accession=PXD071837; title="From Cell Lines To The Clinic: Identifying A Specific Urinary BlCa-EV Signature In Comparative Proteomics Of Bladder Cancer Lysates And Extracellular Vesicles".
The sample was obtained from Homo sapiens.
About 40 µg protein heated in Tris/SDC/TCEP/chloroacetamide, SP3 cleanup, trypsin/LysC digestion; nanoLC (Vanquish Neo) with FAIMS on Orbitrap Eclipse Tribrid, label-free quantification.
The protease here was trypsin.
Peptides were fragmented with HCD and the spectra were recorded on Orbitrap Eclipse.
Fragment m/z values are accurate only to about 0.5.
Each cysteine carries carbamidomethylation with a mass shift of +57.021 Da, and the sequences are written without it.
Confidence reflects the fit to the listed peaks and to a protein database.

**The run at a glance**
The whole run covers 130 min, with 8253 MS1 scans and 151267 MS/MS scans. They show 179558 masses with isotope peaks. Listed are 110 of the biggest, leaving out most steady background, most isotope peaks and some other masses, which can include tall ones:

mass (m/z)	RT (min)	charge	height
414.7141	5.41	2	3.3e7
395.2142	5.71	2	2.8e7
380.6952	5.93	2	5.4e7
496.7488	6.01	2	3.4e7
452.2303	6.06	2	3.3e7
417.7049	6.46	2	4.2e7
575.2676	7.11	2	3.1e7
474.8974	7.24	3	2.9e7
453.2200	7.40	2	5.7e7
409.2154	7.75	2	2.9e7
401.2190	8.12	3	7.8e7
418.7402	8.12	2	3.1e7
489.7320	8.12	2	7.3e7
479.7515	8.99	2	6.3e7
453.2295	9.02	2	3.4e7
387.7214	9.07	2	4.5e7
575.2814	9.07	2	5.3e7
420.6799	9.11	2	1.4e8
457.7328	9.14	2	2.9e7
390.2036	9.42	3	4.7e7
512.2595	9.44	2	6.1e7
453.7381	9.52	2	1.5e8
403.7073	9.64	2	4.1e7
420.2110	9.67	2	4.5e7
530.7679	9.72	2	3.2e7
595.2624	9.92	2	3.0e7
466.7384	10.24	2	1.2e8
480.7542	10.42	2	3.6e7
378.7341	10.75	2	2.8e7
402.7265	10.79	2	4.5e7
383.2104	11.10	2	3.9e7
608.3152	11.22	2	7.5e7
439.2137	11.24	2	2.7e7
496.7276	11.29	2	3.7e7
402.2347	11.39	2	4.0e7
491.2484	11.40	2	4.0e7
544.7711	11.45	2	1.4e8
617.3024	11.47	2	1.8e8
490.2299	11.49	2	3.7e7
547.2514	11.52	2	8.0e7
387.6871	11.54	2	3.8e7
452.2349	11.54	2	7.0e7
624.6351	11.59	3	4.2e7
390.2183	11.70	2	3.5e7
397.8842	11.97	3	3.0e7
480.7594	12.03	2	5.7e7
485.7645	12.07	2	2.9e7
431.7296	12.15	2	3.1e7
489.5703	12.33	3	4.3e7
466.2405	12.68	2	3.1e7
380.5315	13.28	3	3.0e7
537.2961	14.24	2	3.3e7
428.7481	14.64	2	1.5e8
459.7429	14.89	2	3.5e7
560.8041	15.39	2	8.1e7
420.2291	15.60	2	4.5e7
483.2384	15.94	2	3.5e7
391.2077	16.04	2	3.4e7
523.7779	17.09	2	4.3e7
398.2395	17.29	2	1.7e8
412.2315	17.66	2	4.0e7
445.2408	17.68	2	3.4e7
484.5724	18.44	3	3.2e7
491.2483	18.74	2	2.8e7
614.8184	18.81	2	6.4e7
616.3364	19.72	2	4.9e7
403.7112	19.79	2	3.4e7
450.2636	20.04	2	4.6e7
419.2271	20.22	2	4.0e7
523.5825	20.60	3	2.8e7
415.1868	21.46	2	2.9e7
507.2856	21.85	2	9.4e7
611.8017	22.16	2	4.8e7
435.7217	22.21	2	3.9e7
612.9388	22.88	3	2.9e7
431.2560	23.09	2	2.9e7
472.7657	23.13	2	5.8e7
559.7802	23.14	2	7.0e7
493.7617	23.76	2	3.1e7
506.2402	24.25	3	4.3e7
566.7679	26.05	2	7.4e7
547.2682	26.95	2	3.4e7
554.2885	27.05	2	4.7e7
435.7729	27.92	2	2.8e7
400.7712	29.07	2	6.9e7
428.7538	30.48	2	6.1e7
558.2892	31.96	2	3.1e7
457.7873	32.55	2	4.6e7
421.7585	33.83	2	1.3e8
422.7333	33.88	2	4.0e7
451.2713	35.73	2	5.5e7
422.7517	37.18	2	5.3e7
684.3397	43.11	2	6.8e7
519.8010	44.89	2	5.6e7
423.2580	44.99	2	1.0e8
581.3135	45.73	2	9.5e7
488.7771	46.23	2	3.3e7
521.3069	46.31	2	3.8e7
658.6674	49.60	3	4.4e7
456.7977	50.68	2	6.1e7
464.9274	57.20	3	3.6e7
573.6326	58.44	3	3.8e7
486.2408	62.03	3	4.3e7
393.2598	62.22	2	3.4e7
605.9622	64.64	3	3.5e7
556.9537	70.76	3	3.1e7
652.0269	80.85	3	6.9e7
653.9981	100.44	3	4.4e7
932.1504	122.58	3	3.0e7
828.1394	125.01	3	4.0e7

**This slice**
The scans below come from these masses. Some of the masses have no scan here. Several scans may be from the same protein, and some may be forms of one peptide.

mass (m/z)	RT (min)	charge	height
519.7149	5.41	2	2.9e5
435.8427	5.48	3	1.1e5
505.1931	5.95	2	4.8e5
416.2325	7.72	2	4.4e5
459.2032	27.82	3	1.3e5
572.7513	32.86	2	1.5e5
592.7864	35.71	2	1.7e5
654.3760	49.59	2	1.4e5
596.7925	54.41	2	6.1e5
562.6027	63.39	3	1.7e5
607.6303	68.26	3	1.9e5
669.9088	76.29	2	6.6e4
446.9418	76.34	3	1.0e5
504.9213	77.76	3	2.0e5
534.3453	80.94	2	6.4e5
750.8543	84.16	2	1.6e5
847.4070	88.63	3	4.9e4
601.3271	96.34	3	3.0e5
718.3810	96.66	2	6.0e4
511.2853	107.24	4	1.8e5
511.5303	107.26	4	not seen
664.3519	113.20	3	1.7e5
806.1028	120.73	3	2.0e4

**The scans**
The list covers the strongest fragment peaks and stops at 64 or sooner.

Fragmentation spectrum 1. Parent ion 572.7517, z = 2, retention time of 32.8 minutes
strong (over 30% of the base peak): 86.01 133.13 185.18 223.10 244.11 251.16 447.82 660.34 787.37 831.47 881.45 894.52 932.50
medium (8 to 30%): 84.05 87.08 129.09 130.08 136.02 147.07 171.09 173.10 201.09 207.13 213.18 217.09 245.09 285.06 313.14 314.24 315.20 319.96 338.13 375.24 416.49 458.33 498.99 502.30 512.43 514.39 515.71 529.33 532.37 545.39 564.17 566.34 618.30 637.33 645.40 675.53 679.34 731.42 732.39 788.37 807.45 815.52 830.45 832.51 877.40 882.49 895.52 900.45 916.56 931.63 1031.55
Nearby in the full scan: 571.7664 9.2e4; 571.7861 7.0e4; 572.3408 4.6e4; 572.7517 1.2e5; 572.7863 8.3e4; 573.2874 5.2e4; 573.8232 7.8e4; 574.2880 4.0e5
Putative peptide: DEIAHISDMN
Chance of being right: 99%
Labelled peaks: 133.13 = y1 +N; 787.37 = y7; 900.45 = y8 +I; 566.34 = b5; 679.34 = b6 +I; 881.45 = b8 +SD; 217.09 = a2; 86.01 = imm(L/I); 788.37 = y7 13C; 882.49 = b8 13C

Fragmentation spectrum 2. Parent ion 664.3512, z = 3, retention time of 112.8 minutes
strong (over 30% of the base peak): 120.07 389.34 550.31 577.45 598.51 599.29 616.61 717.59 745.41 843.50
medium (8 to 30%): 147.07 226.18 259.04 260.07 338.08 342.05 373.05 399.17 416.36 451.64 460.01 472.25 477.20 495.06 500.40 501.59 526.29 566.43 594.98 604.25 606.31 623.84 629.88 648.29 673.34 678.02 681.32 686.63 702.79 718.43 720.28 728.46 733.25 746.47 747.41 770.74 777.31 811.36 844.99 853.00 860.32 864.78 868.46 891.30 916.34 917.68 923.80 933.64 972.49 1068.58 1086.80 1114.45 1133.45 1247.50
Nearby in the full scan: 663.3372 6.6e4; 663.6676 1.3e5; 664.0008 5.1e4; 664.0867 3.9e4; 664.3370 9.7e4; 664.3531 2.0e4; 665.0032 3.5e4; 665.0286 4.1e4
Putative peptide: VNIHIPEDTNLFFLYR
Chance of being right: 99%
Labelled peaks: 226.18 = y3^2 +LYR; 598.51 = y4 +F; 745.41 = y5 +F; 972.49 = y7 +NL; 594.98 = y9^2 +DT; 577.45 = b5; 460.01 = b8^2 +PED; 1133.45 = b10 +TN; 623.84 = b11^2 +L; 728.46 = y5-NH3; 501.59 = b9-H2O^2; 338.08 = y2 or b6^2; 120.07 = imm(F); 746.47 = y5 13C

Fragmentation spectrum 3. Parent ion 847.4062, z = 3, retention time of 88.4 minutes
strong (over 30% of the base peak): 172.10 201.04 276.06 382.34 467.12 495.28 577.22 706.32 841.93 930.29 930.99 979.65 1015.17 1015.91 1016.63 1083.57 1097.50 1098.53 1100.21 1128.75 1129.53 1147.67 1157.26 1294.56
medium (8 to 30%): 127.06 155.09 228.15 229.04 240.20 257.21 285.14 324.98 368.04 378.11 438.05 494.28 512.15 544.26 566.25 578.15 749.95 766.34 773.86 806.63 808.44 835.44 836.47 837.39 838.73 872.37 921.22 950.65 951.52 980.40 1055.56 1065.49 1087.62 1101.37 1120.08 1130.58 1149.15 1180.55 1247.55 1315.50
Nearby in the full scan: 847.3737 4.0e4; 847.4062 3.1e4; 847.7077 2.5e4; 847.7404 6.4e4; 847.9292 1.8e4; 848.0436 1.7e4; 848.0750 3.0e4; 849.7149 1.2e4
Putative peptide: GNLGGIAVDDISINNHISQEDCAK
Chance of being right: 99%
Labelled peaks: 378.11 = y3 +CAK; 837.39 = y7; 950.65 = y8 +I; 1087.62 = y9 +H; 1315.50 = y11 +NN; 872.37 = y15^2; 930.29 = y16^2 +D; 979.65 = y17^2 +V; 1015.17 = y18^2 +A; 1100.21 = y20^2 +GI; 1128.75 = y21^2 +G; 172.10 = b2 +GN; 285.14 = b3 +L; 512.15 = b6 +GGI; 155.09 = b2-NH3; 494.28 = b6-H2O; 495.28 = b6-NH3; 566.25 = b7-NH3; 257.21 = a3

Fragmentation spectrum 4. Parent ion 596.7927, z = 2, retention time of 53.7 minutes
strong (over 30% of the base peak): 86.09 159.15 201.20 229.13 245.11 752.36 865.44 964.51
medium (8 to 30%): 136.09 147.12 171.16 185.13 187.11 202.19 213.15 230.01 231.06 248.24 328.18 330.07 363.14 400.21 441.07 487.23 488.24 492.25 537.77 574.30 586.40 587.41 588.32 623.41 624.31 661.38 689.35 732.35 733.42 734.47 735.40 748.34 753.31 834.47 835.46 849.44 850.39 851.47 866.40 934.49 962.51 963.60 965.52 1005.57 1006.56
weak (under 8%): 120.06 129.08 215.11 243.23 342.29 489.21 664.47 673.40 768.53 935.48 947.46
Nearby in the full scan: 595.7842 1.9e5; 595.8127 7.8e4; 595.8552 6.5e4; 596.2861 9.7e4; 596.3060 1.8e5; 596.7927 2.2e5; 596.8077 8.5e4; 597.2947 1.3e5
Putative peptide: DIVIEMEDTK
Chance of being right: 99%
Labelled peaks: 147.12 = y1 +K; 248.24 = y2 +T; 363.14 = y3 +D; 492.25 = y4 +E; 623.41 = y5 +M; 752.36 = y6 +E; 865.44 = y7 +I; 964.51 = y8 +V; 229.13 = b2 +DI; 328.18 = b3 +V; 129.08 = y1-H2O; 947.46 = y8-NH3; 201.20 = a2; 673.40 = a6; 86.09 = imm(L/I); 624.31 = y5 13C; 753.31 = y6 13C; 866.40 = y7 13C; 965.52 = y8 13C

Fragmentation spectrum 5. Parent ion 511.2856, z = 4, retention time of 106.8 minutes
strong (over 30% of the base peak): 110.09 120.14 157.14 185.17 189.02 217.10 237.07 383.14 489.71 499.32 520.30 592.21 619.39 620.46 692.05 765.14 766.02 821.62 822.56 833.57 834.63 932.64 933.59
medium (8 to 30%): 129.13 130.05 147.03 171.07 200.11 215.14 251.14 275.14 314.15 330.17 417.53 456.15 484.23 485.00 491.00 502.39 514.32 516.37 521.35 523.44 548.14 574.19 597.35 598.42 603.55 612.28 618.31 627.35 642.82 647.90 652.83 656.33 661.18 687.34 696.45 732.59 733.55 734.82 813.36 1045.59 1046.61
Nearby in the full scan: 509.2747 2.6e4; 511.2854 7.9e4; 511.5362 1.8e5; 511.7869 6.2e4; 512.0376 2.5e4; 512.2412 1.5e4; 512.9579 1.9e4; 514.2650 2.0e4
Putative peptide: SPSELFAQHIVTIVHHVK
Chance of being right: 99%
Labelled peaks: 147.03 = y1 +K; 383.14 = y3 +HV; 520.30 = y4 +H; 619.39 = y5 +V; 732.59 = y6 +I; 833.57 = y7 +T; 417.53 = y7^2; 932.64 = y8 +V; 1045.59 = y9 +I; 523.44 = y9^2; 592.21 = y10^2 +H; 765.14 = y13^2 +FAQ; 821.62 = y14^2 +L; 185.17 = b2 +SP; 514.32 = b5 +SEL; 499.32 = b9^2; 129.13 = y1-H2O; 157.14 = a2; 656.33 = b12^2 or y11^2; 110.09 = imm(H); 120.14 = imm(F); 521.35 = y4 13C; 834.63 = y7 13C; 933.59 = y8 13C

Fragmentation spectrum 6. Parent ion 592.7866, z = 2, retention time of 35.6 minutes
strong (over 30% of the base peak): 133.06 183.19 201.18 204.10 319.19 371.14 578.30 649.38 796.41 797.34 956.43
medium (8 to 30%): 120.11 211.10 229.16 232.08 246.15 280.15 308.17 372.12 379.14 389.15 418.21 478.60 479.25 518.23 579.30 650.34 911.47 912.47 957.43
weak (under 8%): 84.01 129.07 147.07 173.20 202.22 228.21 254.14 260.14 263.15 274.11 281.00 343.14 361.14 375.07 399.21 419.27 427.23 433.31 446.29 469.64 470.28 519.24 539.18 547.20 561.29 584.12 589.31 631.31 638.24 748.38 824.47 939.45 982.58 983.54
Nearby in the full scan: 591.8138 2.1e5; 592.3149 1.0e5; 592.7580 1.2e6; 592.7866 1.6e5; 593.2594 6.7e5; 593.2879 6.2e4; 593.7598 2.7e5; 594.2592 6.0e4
Putative peptide: CLSSMSTALSK
Chance of being right: 90%
Labelled peaks: 147.07 = y1 +K; 418.21 = y4 +ALS; 260.14 = y5^2 +T; 824.47 = y8 +SMS; 911.47 = y9 +S; 274.11 = b2 +CL; 361.14 = b3 +S; 129.07 = y1-H2O; 589.31 = y6-NH3; 343.14 = b3-H2O; 561.29 = b5-H2O; 133.06 = a1; 246.15 = a2; 638.24 = a6; 419.27 = y4 13C; 912.47 = y9 13C

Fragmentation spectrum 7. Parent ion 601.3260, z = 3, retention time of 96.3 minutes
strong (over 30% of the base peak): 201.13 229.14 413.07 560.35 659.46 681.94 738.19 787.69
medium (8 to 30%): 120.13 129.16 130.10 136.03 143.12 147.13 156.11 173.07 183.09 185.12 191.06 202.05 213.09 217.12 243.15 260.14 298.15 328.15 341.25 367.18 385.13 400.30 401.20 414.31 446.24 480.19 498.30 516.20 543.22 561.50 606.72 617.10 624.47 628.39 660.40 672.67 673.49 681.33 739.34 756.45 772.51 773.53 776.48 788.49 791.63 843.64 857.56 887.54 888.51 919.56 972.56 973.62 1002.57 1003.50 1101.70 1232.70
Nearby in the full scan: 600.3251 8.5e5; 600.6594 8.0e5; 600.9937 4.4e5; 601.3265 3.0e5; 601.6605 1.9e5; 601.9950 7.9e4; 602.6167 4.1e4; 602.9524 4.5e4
Against scan 4, the neutral mass is about 609.39 Da heavier. Shared peaks include scan 4's b2, b3 and y1. Shifted by that mass: scan 4's y2 to 857.56 (y8 here), y3 to 972.56 (y9 here), y4 to 1101.70 (y10 here), y5 to 1232.70 (y11 here).
Putative peptide: DIVIEMEDTKPLLASK
Chance of being right: 99%
Labelled peaks: 147.13 = y1 +K; 628.39 = y6; 756.45 = y7 +K; 857.56 = y8 +T; 972.56 = y9 +D; 1101.70 = y10 +E; 1232.70 = y11 +M; 617.10 = y11^2; 681.33 = y12^2 +E; 738.19 = y13^2 +I; 787.69 = y14^2 +V; 229.14 = b2 +DI; 328.15 = b3 +V; 129.16 = y1-H2O; 130.10 = y1-NH3; 217.12 = y2-NH3; 400.30 = y4-H2O; 201.13 = a2

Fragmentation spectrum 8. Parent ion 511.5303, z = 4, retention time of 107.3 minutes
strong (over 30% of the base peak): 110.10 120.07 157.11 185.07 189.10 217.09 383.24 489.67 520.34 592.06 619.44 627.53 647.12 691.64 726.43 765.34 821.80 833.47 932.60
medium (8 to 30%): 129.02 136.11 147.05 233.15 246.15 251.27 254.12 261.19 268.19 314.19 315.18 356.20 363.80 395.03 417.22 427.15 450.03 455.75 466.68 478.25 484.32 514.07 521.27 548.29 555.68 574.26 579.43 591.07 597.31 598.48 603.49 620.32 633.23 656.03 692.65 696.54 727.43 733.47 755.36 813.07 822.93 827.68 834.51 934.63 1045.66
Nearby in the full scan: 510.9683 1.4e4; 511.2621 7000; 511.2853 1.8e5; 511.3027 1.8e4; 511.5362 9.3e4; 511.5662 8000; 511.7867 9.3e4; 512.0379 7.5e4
Relative to scan 5, the neutral mass is about 0.98 Da heavier. Recurring here: scan 5's y4, y5, y7, y7^2, y8, y9, y10^2 and y13^2.
Putative peptide: SPSELFAQ(deam)HIVTIVHHVK
Chance of being right: 85%
Other possibilities: none of these - 15%
Labelled peaks: 147.05 = y1 +K; 246.15 = y2 +V; 383.24 = y3 +H; 520.34 = y4 +H; 619.44 = y5 +V; 833.47 = y7 +TI; 417.22 = y7^2; 932.60 = y8 +V; 1045.66 = y9 +I; 592.06 = y10^2 +H; 765.34 = y13^2 +FAQ(deam); 185.07 = b2 +SP; 254.12 = b3-H2O; 157.11 = a2; 110.10 = imm(H); 120.07 = imm(F); 620.32 = y5 13C; 834.51 = y7 13C

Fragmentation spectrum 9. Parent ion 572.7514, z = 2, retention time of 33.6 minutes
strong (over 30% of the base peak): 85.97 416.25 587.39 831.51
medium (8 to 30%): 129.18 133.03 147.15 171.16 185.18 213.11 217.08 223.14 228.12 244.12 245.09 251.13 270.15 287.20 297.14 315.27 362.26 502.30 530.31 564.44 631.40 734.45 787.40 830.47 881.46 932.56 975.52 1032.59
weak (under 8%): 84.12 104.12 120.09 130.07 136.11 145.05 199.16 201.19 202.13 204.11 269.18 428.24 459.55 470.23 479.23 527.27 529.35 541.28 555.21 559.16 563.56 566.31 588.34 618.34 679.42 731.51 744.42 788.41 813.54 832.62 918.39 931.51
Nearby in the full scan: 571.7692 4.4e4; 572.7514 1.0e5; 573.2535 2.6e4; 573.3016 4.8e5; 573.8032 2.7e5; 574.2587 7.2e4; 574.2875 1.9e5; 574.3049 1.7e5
Same precursor as scan 1. Shared peaks include scan 1's b5, b6, b8, y1 and y7.
Putative peptide: DEIAHISDMN
Chance of being right: 90%
Labelled peaks: 133.03 = y1 +N; 787.40 = y7; 566.31 = b5; 679.42 = b6 +I; 881.46 = b8 +SD; 362.26 = y3-NH3; 217.08 = a2; 85.97 = imm(L/I); 104.12 = imm(M); 788.41 = y7 13C

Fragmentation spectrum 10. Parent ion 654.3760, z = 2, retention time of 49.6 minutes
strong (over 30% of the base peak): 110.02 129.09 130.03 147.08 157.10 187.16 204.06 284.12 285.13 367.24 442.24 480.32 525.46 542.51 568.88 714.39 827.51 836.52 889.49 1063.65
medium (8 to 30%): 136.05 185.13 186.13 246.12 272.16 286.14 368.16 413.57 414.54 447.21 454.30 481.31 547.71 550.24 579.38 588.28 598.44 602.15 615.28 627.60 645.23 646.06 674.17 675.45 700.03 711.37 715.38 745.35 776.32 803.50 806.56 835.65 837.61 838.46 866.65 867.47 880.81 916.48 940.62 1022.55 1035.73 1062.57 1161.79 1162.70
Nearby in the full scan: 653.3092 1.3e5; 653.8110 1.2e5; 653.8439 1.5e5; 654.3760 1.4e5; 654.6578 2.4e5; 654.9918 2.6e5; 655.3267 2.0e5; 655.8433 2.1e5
Putative peptide: GAVKASTGGHPVVK
Chance of being right: 75%
Other possibilities: none of these - 25%
Labelled peaks: 147.08 = y1 +K; 246.12 = y2 +V; 442.24 = y4 +PV; 579.38 = y5 +H; 129.09 = b2 +GA; 615.28 = b7; 1062.57 = b12; 776.32 = y8-H2O; 1162.70 = y12-NH3; 711.37 = b9-H2O; 645.23 = p-H2O^2; 110.02 = imm(H)

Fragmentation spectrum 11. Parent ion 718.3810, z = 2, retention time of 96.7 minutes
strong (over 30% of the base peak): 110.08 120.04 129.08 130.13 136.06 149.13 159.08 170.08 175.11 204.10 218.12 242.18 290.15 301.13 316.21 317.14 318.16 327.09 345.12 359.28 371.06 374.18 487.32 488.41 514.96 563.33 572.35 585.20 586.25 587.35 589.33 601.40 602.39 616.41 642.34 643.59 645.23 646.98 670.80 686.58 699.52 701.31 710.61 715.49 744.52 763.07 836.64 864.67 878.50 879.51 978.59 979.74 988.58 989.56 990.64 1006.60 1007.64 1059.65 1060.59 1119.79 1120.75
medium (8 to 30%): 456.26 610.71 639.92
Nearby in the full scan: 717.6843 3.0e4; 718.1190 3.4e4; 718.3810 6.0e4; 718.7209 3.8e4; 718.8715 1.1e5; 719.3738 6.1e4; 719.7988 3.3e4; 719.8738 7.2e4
Putative peptide: unknown

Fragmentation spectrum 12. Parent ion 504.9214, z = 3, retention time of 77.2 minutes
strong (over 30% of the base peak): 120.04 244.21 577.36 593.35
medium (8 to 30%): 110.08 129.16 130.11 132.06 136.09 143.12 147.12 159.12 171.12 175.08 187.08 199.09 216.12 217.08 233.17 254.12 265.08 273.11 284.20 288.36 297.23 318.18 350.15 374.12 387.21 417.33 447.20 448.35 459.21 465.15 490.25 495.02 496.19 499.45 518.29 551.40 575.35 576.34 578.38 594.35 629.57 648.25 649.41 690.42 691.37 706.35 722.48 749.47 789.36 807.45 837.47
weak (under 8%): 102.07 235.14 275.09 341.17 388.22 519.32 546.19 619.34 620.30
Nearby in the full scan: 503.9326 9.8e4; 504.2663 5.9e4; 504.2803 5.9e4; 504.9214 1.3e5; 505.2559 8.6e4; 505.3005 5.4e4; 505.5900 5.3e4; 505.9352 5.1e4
Putative peptide: GWEYGITIPPDHK
Chance of being right: 99%
Labelled peaks: 147.12 = y1 +K; 284.20 = y2 +H; 496.19 = y4 +PD; 593.35 = y5 +P; 244.21 = b2 +GW; 129.16 = y1-H2O; 130.11 = y1-NH3; 518.29 = b4-H2O; 789.36 = b7-H2O; 216.12 = a2; 297.23 = y5^2 or b5^2; 575.35 = y5-H2O or b5-H2O; 706.35 = b6 or y6; 807.45 = y7 or b7; 110.08 = imm(H); 136.09 = imm(Y); 159.12 = imm(W); 594.35 = y5 13C

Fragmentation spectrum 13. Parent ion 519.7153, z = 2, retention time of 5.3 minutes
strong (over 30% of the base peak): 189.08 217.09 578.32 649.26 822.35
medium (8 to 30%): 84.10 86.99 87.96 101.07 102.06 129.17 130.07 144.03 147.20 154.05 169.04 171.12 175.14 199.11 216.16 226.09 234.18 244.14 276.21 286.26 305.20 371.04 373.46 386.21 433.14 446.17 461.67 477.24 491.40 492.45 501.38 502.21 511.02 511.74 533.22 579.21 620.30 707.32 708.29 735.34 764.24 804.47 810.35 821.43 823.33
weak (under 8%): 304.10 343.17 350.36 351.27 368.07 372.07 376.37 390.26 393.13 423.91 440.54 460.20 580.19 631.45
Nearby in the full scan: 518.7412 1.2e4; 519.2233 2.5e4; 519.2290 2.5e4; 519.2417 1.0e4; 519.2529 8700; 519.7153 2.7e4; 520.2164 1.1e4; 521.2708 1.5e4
Putative peptide: SESDSSPDSK
Chance of being right: 99%
Labelled peaks: 147.20 = y1 +K; 234.18 = y2 +S; 446.17 = y4 +PD; 533.22 = y5 +S; 620.30 = y6 +S; 735.34 = y7 +D; 368.07 = y7^2; 822.35 = y8 +S; 217.09 = b2 +SE; 304.10 = b3 +S; 129.17 = y1-H2O; 216.16 = y2-H2O; 199.11 = b2-H2O; 189.08 = a2; 276.21 = a3; 823.33 = y8 13C

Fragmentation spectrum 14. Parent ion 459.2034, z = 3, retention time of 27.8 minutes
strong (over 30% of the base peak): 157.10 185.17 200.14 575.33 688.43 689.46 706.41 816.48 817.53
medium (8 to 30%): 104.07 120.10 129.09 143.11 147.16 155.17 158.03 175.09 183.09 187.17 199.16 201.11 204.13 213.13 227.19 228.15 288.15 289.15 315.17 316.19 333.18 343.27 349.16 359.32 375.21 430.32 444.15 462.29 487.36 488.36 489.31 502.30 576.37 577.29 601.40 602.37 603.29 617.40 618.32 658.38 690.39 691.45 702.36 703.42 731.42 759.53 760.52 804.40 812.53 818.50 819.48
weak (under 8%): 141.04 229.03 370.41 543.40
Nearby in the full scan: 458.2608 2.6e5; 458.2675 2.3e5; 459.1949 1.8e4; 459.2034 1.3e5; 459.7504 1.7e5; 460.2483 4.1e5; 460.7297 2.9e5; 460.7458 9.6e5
Putative peptide: QCNREACGPAGR
Chance of being right: 99%
Labelled peaks: 617.40 = y6; 487.36 = y9^2 +REA; 289.15 = b2 +QC; 759.53 = b6; 601.40 = b11^2; 688.43 = y7 or b5; 618.32 = y6 13C; 760.52 = b6 13C

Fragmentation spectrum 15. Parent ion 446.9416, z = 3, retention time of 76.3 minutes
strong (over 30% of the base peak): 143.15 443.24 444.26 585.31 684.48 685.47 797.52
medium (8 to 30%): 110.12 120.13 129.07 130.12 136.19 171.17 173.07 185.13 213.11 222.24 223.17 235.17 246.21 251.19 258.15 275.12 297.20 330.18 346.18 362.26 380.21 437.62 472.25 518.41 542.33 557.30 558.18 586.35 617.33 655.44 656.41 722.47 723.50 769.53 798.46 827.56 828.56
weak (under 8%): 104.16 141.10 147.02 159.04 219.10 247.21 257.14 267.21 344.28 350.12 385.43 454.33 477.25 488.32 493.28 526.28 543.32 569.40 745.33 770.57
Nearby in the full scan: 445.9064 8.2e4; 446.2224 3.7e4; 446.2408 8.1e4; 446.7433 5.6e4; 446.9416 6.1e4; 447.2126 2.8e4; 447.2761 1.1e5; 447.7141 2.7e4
Putative peptide: DRLSLVLVPAQK
Chance of being right: 99%
Labelled peaks: 147.02 = y1 +K; 275.12 = y2 +Q; 346.18 = y3 +A; 443.24 = y4 +P; 222.24 = y4^2; 542.33 = y5 +V; 655.44 = y6 +L; 472.25 = b4; 585.31 = b5 +L; 684.48 = b6 +V; 797.52 = b7 +L; 129.07 = y1-H2O; 257.14 = y2-H2O; 258.15 = y2-NH3; 454.33 = b4-H2O; 488.32 = b9-H2O^2; 557.30 = a5; 444.26 = y4 13C; 543.32 = y5 13C; 586.35 = b5 13C; 798.46 = b7 13C

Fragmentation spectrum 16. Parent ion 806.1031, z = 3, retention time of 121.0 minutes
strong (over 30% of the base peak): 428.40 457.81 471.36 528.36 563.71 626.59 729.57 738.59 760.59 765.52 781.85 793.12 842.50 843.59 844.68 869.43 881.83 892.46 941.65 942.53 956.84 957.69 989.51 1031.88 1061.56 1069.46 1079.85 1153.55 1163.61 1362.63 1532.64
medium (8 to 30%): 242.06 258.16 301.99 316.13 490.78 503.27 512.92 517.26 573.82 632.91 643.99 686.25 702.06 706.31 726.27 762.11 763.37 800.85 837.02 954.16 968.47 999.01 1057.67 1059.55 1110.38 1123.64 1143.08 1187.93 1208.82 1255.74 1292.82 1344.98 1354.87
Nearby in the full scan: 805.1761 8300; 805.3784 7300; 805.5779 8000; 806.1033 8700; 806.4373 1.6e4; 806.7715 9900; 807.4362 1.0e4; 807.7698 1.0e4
Putative peptide: RISGLVTDVISLTDSVQELENK
Chance of being right: 90%
Labelled peaks: 503.27 = y4; 760.59 = y6 +QE; 1061.56 = y9 +DSV; 1362.63 = y12 +SLT; 738.59 = y13^2 +I; 626.59 = b6; 842.50 = b8 +TD; 941.65 = b9 +V; 471.36 = b9^2; 1123.64 = b11-H2O; 942.53 = b9 13C

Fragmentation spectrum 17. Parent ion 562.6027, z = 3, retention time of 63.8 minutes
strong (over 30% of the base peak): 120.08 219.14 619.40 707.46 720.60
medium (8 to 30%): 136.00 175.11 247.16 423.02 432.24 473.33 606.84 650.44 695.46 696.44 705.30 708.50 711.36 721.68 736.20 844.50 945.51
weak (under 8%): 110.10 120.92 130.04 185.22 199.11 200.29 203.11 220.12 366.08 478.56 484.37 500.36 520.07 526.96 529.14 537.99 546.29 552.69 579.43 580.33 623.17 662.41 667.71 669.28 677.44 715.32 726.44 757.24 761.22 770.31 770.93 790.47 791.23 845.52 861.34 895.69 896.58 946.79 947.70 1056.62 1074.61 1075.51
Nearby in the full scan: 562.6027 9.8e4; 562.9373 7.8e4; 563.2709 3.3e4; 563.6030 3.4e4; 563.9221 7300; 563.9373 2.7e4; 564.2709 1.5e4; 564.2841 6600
Putative peptide: FVSDYETHGAGFSIR
Chance of being right: 99%
Labelled peaks: 175.11 = y1 +R; 579.43 = y5; 650.44 = y6 +A; 707.46 = y7 +G; 844.50 = y8 +H; 423.02 = y8^2; 945.51 = y9 +T; 473.33 = y9^2; 1074.61 = y10 +E; 537.99 = y10^2; 619.40 = y11^2 +Y; 720.60 = y13^2 +SD; 247.16 = b2 +FV; 1056.62 = y10-H2O; 711.36 = y13-H2O^2; 432.24 = b4-NH3; 219.14 = a2; 110.10 = imm(H); 120.08 = imm(F); 136.00 = imm(Y); 708.50 = y7 13C; 845.52 = y8 13C

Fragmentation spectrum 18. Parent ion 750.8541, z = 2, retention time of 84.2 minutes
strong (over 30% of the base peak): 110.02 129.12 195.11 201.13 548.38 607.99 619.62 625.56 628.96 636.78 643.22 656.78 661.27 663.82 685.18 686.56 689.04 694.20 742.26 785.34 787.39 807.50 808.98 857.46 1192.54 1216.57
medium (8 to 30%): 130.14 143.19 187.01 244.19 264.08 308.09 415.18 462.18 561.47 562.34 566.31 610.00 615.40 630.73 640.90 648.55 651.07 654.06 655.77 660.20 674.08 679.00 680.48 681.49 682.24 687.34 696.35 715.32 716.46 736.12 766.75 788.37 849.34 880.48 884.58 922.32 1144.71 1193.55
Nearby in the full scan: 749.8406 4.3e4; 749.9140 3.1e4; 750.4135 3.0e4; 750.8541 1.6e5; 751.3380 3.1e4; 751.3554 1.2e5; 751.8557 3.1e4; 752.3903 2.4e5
Putative peptide: DIKDEIAHISDMN
Chance of being right: 99%
Labelled peaks: 264.08 = y2 +MN; 787.39 = y7; 1144.71 = y10 +DEI; 636.78 = y11^2 +K; 785.34 = b7; 922.32 = b8 +H; 696.35 = b6-H2O; 201.13 = a2; 742.26 = p-H2O^2; 110.02 = imm(H); 788.37 = y7 13C

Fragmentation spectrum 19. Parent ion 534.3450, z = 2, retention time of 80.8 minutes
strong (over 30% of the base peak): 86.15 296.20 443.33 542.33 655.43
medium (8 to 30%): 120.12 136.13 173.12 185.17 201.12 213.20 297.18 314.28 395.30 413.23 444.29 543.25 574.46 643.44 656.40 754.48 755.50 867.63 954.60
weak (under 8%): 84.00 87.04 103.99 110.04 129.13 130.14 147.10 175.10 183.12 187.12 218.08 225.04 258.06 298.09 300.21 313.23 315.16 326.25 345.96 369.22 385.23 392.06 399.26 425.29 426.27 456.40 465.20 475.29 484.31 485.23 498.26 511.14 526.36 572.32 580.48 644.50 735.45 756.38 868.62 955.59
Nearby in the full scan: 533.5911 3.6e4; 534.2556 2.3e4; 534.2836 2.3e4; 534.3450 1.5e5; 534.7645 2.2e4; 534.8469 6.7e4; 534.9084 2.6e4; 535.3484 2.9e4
Compared with scan 15, this peptide measures about 271.13 Da lighter. Shared peaks include scan 15's y1, y4, y5 and y6. Shifted by that mass: that scan's b4 to 201.12 (b2 here), b5 to 314.28 (b3 here), b6 to 413.23 (b4 here), b7 to 526.36 (b5 here).
Putative peptide: LSLVLVPAQK
Chance of being right: 99%
Labelled peaks: 147.10 = y1 +K; 443.33 = y4 +PAQ; 542.33 = y5 +V; 655.43 = y6 +L; 754.48 = y7 +V; 867.63 = y8 +L; 954.60 = y9 +S; 201.12 = b2 +LS; 314.28 = b3 +L; 413.23 = b4 +V; 526.36 = b5 +L; 129.13 = y1-H2O; 130.14 = y1-NH3; 258.06 = y2-NH3; 425.29 = y4-H2O; 183.12 = b2-H2O; 296.20 = b3-H2O; 395.30 = b4-H2O; 173.12 = a2; 385.23 = a4; 444.29 = y4 13C; 543.25 = y5 13C; 656.40 = y6 13C; 755.50 = y7 13C; 868.62 = y8 13C; 955.59 = y9 13C

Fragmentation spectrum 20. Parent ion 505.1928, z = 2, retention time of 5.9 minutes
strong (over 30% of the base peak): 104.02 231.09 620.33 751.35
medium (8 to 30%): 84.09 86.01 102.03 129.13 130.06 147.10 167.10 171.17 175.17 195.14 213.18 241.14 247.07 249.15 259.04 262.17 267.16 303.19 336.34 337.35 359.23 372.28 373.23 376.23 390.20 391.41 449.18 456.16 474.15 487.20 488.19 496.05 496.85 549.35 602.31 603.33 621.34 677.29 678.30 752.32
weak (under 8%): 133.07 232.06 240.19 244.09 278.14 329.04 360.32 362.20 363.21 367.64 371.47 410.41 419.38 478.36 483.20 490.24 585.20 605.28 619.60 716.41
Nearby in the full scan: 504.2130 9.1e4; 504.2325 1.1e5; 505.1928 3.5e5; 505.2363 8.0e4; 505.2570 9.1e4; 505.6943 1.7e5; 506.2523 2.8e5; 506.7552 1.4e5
Putative peptide: EEMDDQDK
Chance of being right: 99%
Labelled peaks: 147.10 = y1 +K; 262.17 = y2 +D; 620.33 = y5 +DDQ; 751.35 = y6 +M; 376.23 = y6^2; 259.04 = b2 +EE; 129.13 = y1-H2O; 373.23 = y3-NH3; 241.14 = b2-H2O; 487.20 = b4-H2O; 102.03 = a1; 231.09 = a2; 362.20 = a3; 390.20 = b3 or y3; 602.31 = y5-H2O or b5-H2O; 104.02 = imm(M); 621.34 = y5 13C; 752.32 = y6 13C

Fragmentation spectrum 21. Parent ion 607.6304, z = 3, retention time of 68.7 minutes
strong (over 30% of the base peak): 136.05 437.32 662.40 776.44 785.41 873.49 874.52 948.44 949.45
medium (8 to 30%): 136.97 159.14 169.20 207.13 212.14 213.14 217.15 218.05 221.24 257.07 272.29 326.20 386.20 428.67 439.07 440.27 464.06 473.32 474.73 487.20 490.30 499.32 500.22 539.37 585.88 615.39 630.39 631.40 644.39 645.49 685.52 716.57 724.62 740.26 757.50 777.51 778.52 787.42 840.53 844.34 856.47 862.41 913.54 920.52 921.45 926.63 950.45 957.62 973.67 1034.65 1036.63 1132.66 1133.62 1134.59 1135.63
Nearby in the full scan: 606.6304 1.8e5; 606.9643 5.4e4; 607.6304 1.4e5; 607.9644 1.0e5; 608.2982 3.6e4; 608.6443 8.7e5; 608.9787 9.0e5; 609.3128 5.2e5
Putative peptide: MDRPN(deam)GLYPNYLNPR
Chance of being right: 90%
Labelled peaks: 272.29 = y2 +PR; 386.20 = y3 +N; 499.32 = y4 +L; 662.40 = y5 +Y; 776.44 = y6 +N; 873.49 = y7 +P; 437.32 = y7^2; 1036.63 = y8 +Y; 615.39 = b5; 785.41 = b7 +GL; 948.44 = b8 +Y; 474.73 = b8^2; 856.47 = y7-NH3; 136.05 = imm(Y); 777.51 = y6 13C; 874.52 = y7 13C

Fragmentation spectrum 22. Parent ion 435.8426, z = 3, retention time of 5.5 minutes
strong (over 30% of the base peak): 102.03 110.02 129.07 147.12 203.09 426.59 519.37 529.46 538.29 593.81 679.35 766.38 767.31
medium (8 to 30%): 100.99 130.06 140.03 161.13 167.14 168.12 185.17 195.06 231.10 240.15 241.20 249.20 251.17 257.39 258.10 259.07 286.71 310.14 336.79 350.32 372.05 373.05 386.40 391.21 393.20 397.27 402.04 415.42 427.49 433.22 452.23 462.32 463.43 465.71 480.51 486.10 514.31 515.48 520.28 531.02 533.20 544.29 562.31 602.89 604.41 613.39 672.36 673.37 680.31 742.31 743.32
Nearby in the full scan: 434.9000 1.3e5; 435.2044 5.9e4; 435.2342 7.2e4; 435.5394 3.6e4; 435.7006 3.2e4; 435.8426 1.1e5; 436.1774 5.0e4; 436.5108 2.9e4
Putative peptide: TEDGHSCGASRE
Chance of being right: 99%
Labelled peaks: 391.21 = y3 +SRE; 462.32 = y4 +A; 519.37 = y5 +G; 679.35 = y6 +C; 766.38 = y7 +S; 452.23 = y8^2 +H; 538.29 = y10^2 +DG; 602.89 = y11^2 +E; 231.10 = b2 +TE; 203.09 = a2; 110.02 = imm(H); 680.31 = y6 13C; 767.31 = y7 13C

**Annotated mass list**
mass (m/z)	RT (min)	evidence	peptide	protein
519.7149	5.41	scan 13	SESDSSPDSK	SRRM2
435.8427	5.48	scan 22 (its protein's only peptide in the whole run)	TEDGHSCGASRE	RBFA (rests on one peptide)
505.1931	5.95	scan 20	EEMDDQDK	THRAP3
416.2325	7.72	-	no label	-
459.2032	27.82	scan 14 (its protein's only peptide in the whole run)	QCNREACGPAGR	ADGRB1 (rests on one peptide)
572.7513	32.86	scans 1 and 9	DEIAHISDMN	IKBIP
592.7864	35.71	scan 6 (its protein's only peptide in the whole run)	CLSSMSTALSK	MYOF (rests on one peptide)
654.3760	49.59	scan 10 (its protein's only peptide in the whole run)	GAVKASTGGHPVVK (uncertain)	NFATC3, if the peptide is right (rests on one peptide)
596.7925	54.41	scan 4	DIVIEMEDTK	MYOF
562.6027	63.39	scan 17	FVSDYETHGAGFSIR	NRP1
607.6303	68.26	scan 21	MDRPN(deam)GLYPNYLNPR	MAN1A2
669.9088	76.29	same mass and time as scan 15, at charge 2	DRLSLVLVPAQK	CDCP1
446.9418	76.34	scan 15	DRLSLVLVPAQK	CDCP1
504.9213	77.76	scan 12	GWEYGITIPPDHK	MYOF
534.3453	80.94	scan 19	LSLVLVPAQK	CDCP1
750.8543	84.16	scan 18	DIKDEIAHISDMN	IKBIP
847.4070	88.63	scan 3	GNLGGIAVDDISINNHISQEDCAK	NRP1
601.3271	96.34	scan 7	DIVIEMEDTKPLLASK	MYOF
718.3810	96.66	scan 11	no label	-
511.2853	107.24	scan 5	SPSELFAQHIVTIVHHVK	THRAP3
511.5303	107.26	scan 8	SPSELFAQ(deam)HIVTIVHHVK	THRAP3
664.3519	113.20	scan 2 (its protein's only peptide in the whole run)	VNIHIPEDTNLFFLYR	B3GALNT1 (rests on one peptide)
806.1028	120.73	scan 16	RISGLVTDVISLTDSVQELENK	IKBIP

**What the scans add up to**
- Scans 1, 9, 16 and 18: 3 peptides of Inhibitor of nuclear factor kappa-B kinase-interacting protein (IKBIP, Q70UQ0). These scans cover residues 181-202 and 338-350 of its 350 residues.
- Scans 3 and 17: 2 peptides of Neuropilin-1 (NRP1, O14786). These scans cover residues 123-137 and 788-811 of its 923 residues.
- Scans 4, 7 and 12: 3 peptides of Myoferlin (MYOF, Q9NZM1). These scans cover residues 992-1004 and 1427-1442 of its 2061 residues.
- Scans 5, 8 and 20: 2 peptides of Thyroid hormone receptor-associated protein 3 (THRAP3, Q9Y2W1). These scans cover residues 428-435 and 622-639 of its 955 residues.
- Scans 15 and 19: 2 peptides of CUB domain-containing protein 1 (CDCP1, Q9H5V8). These scans cover residues 455-466 of its 836 residues.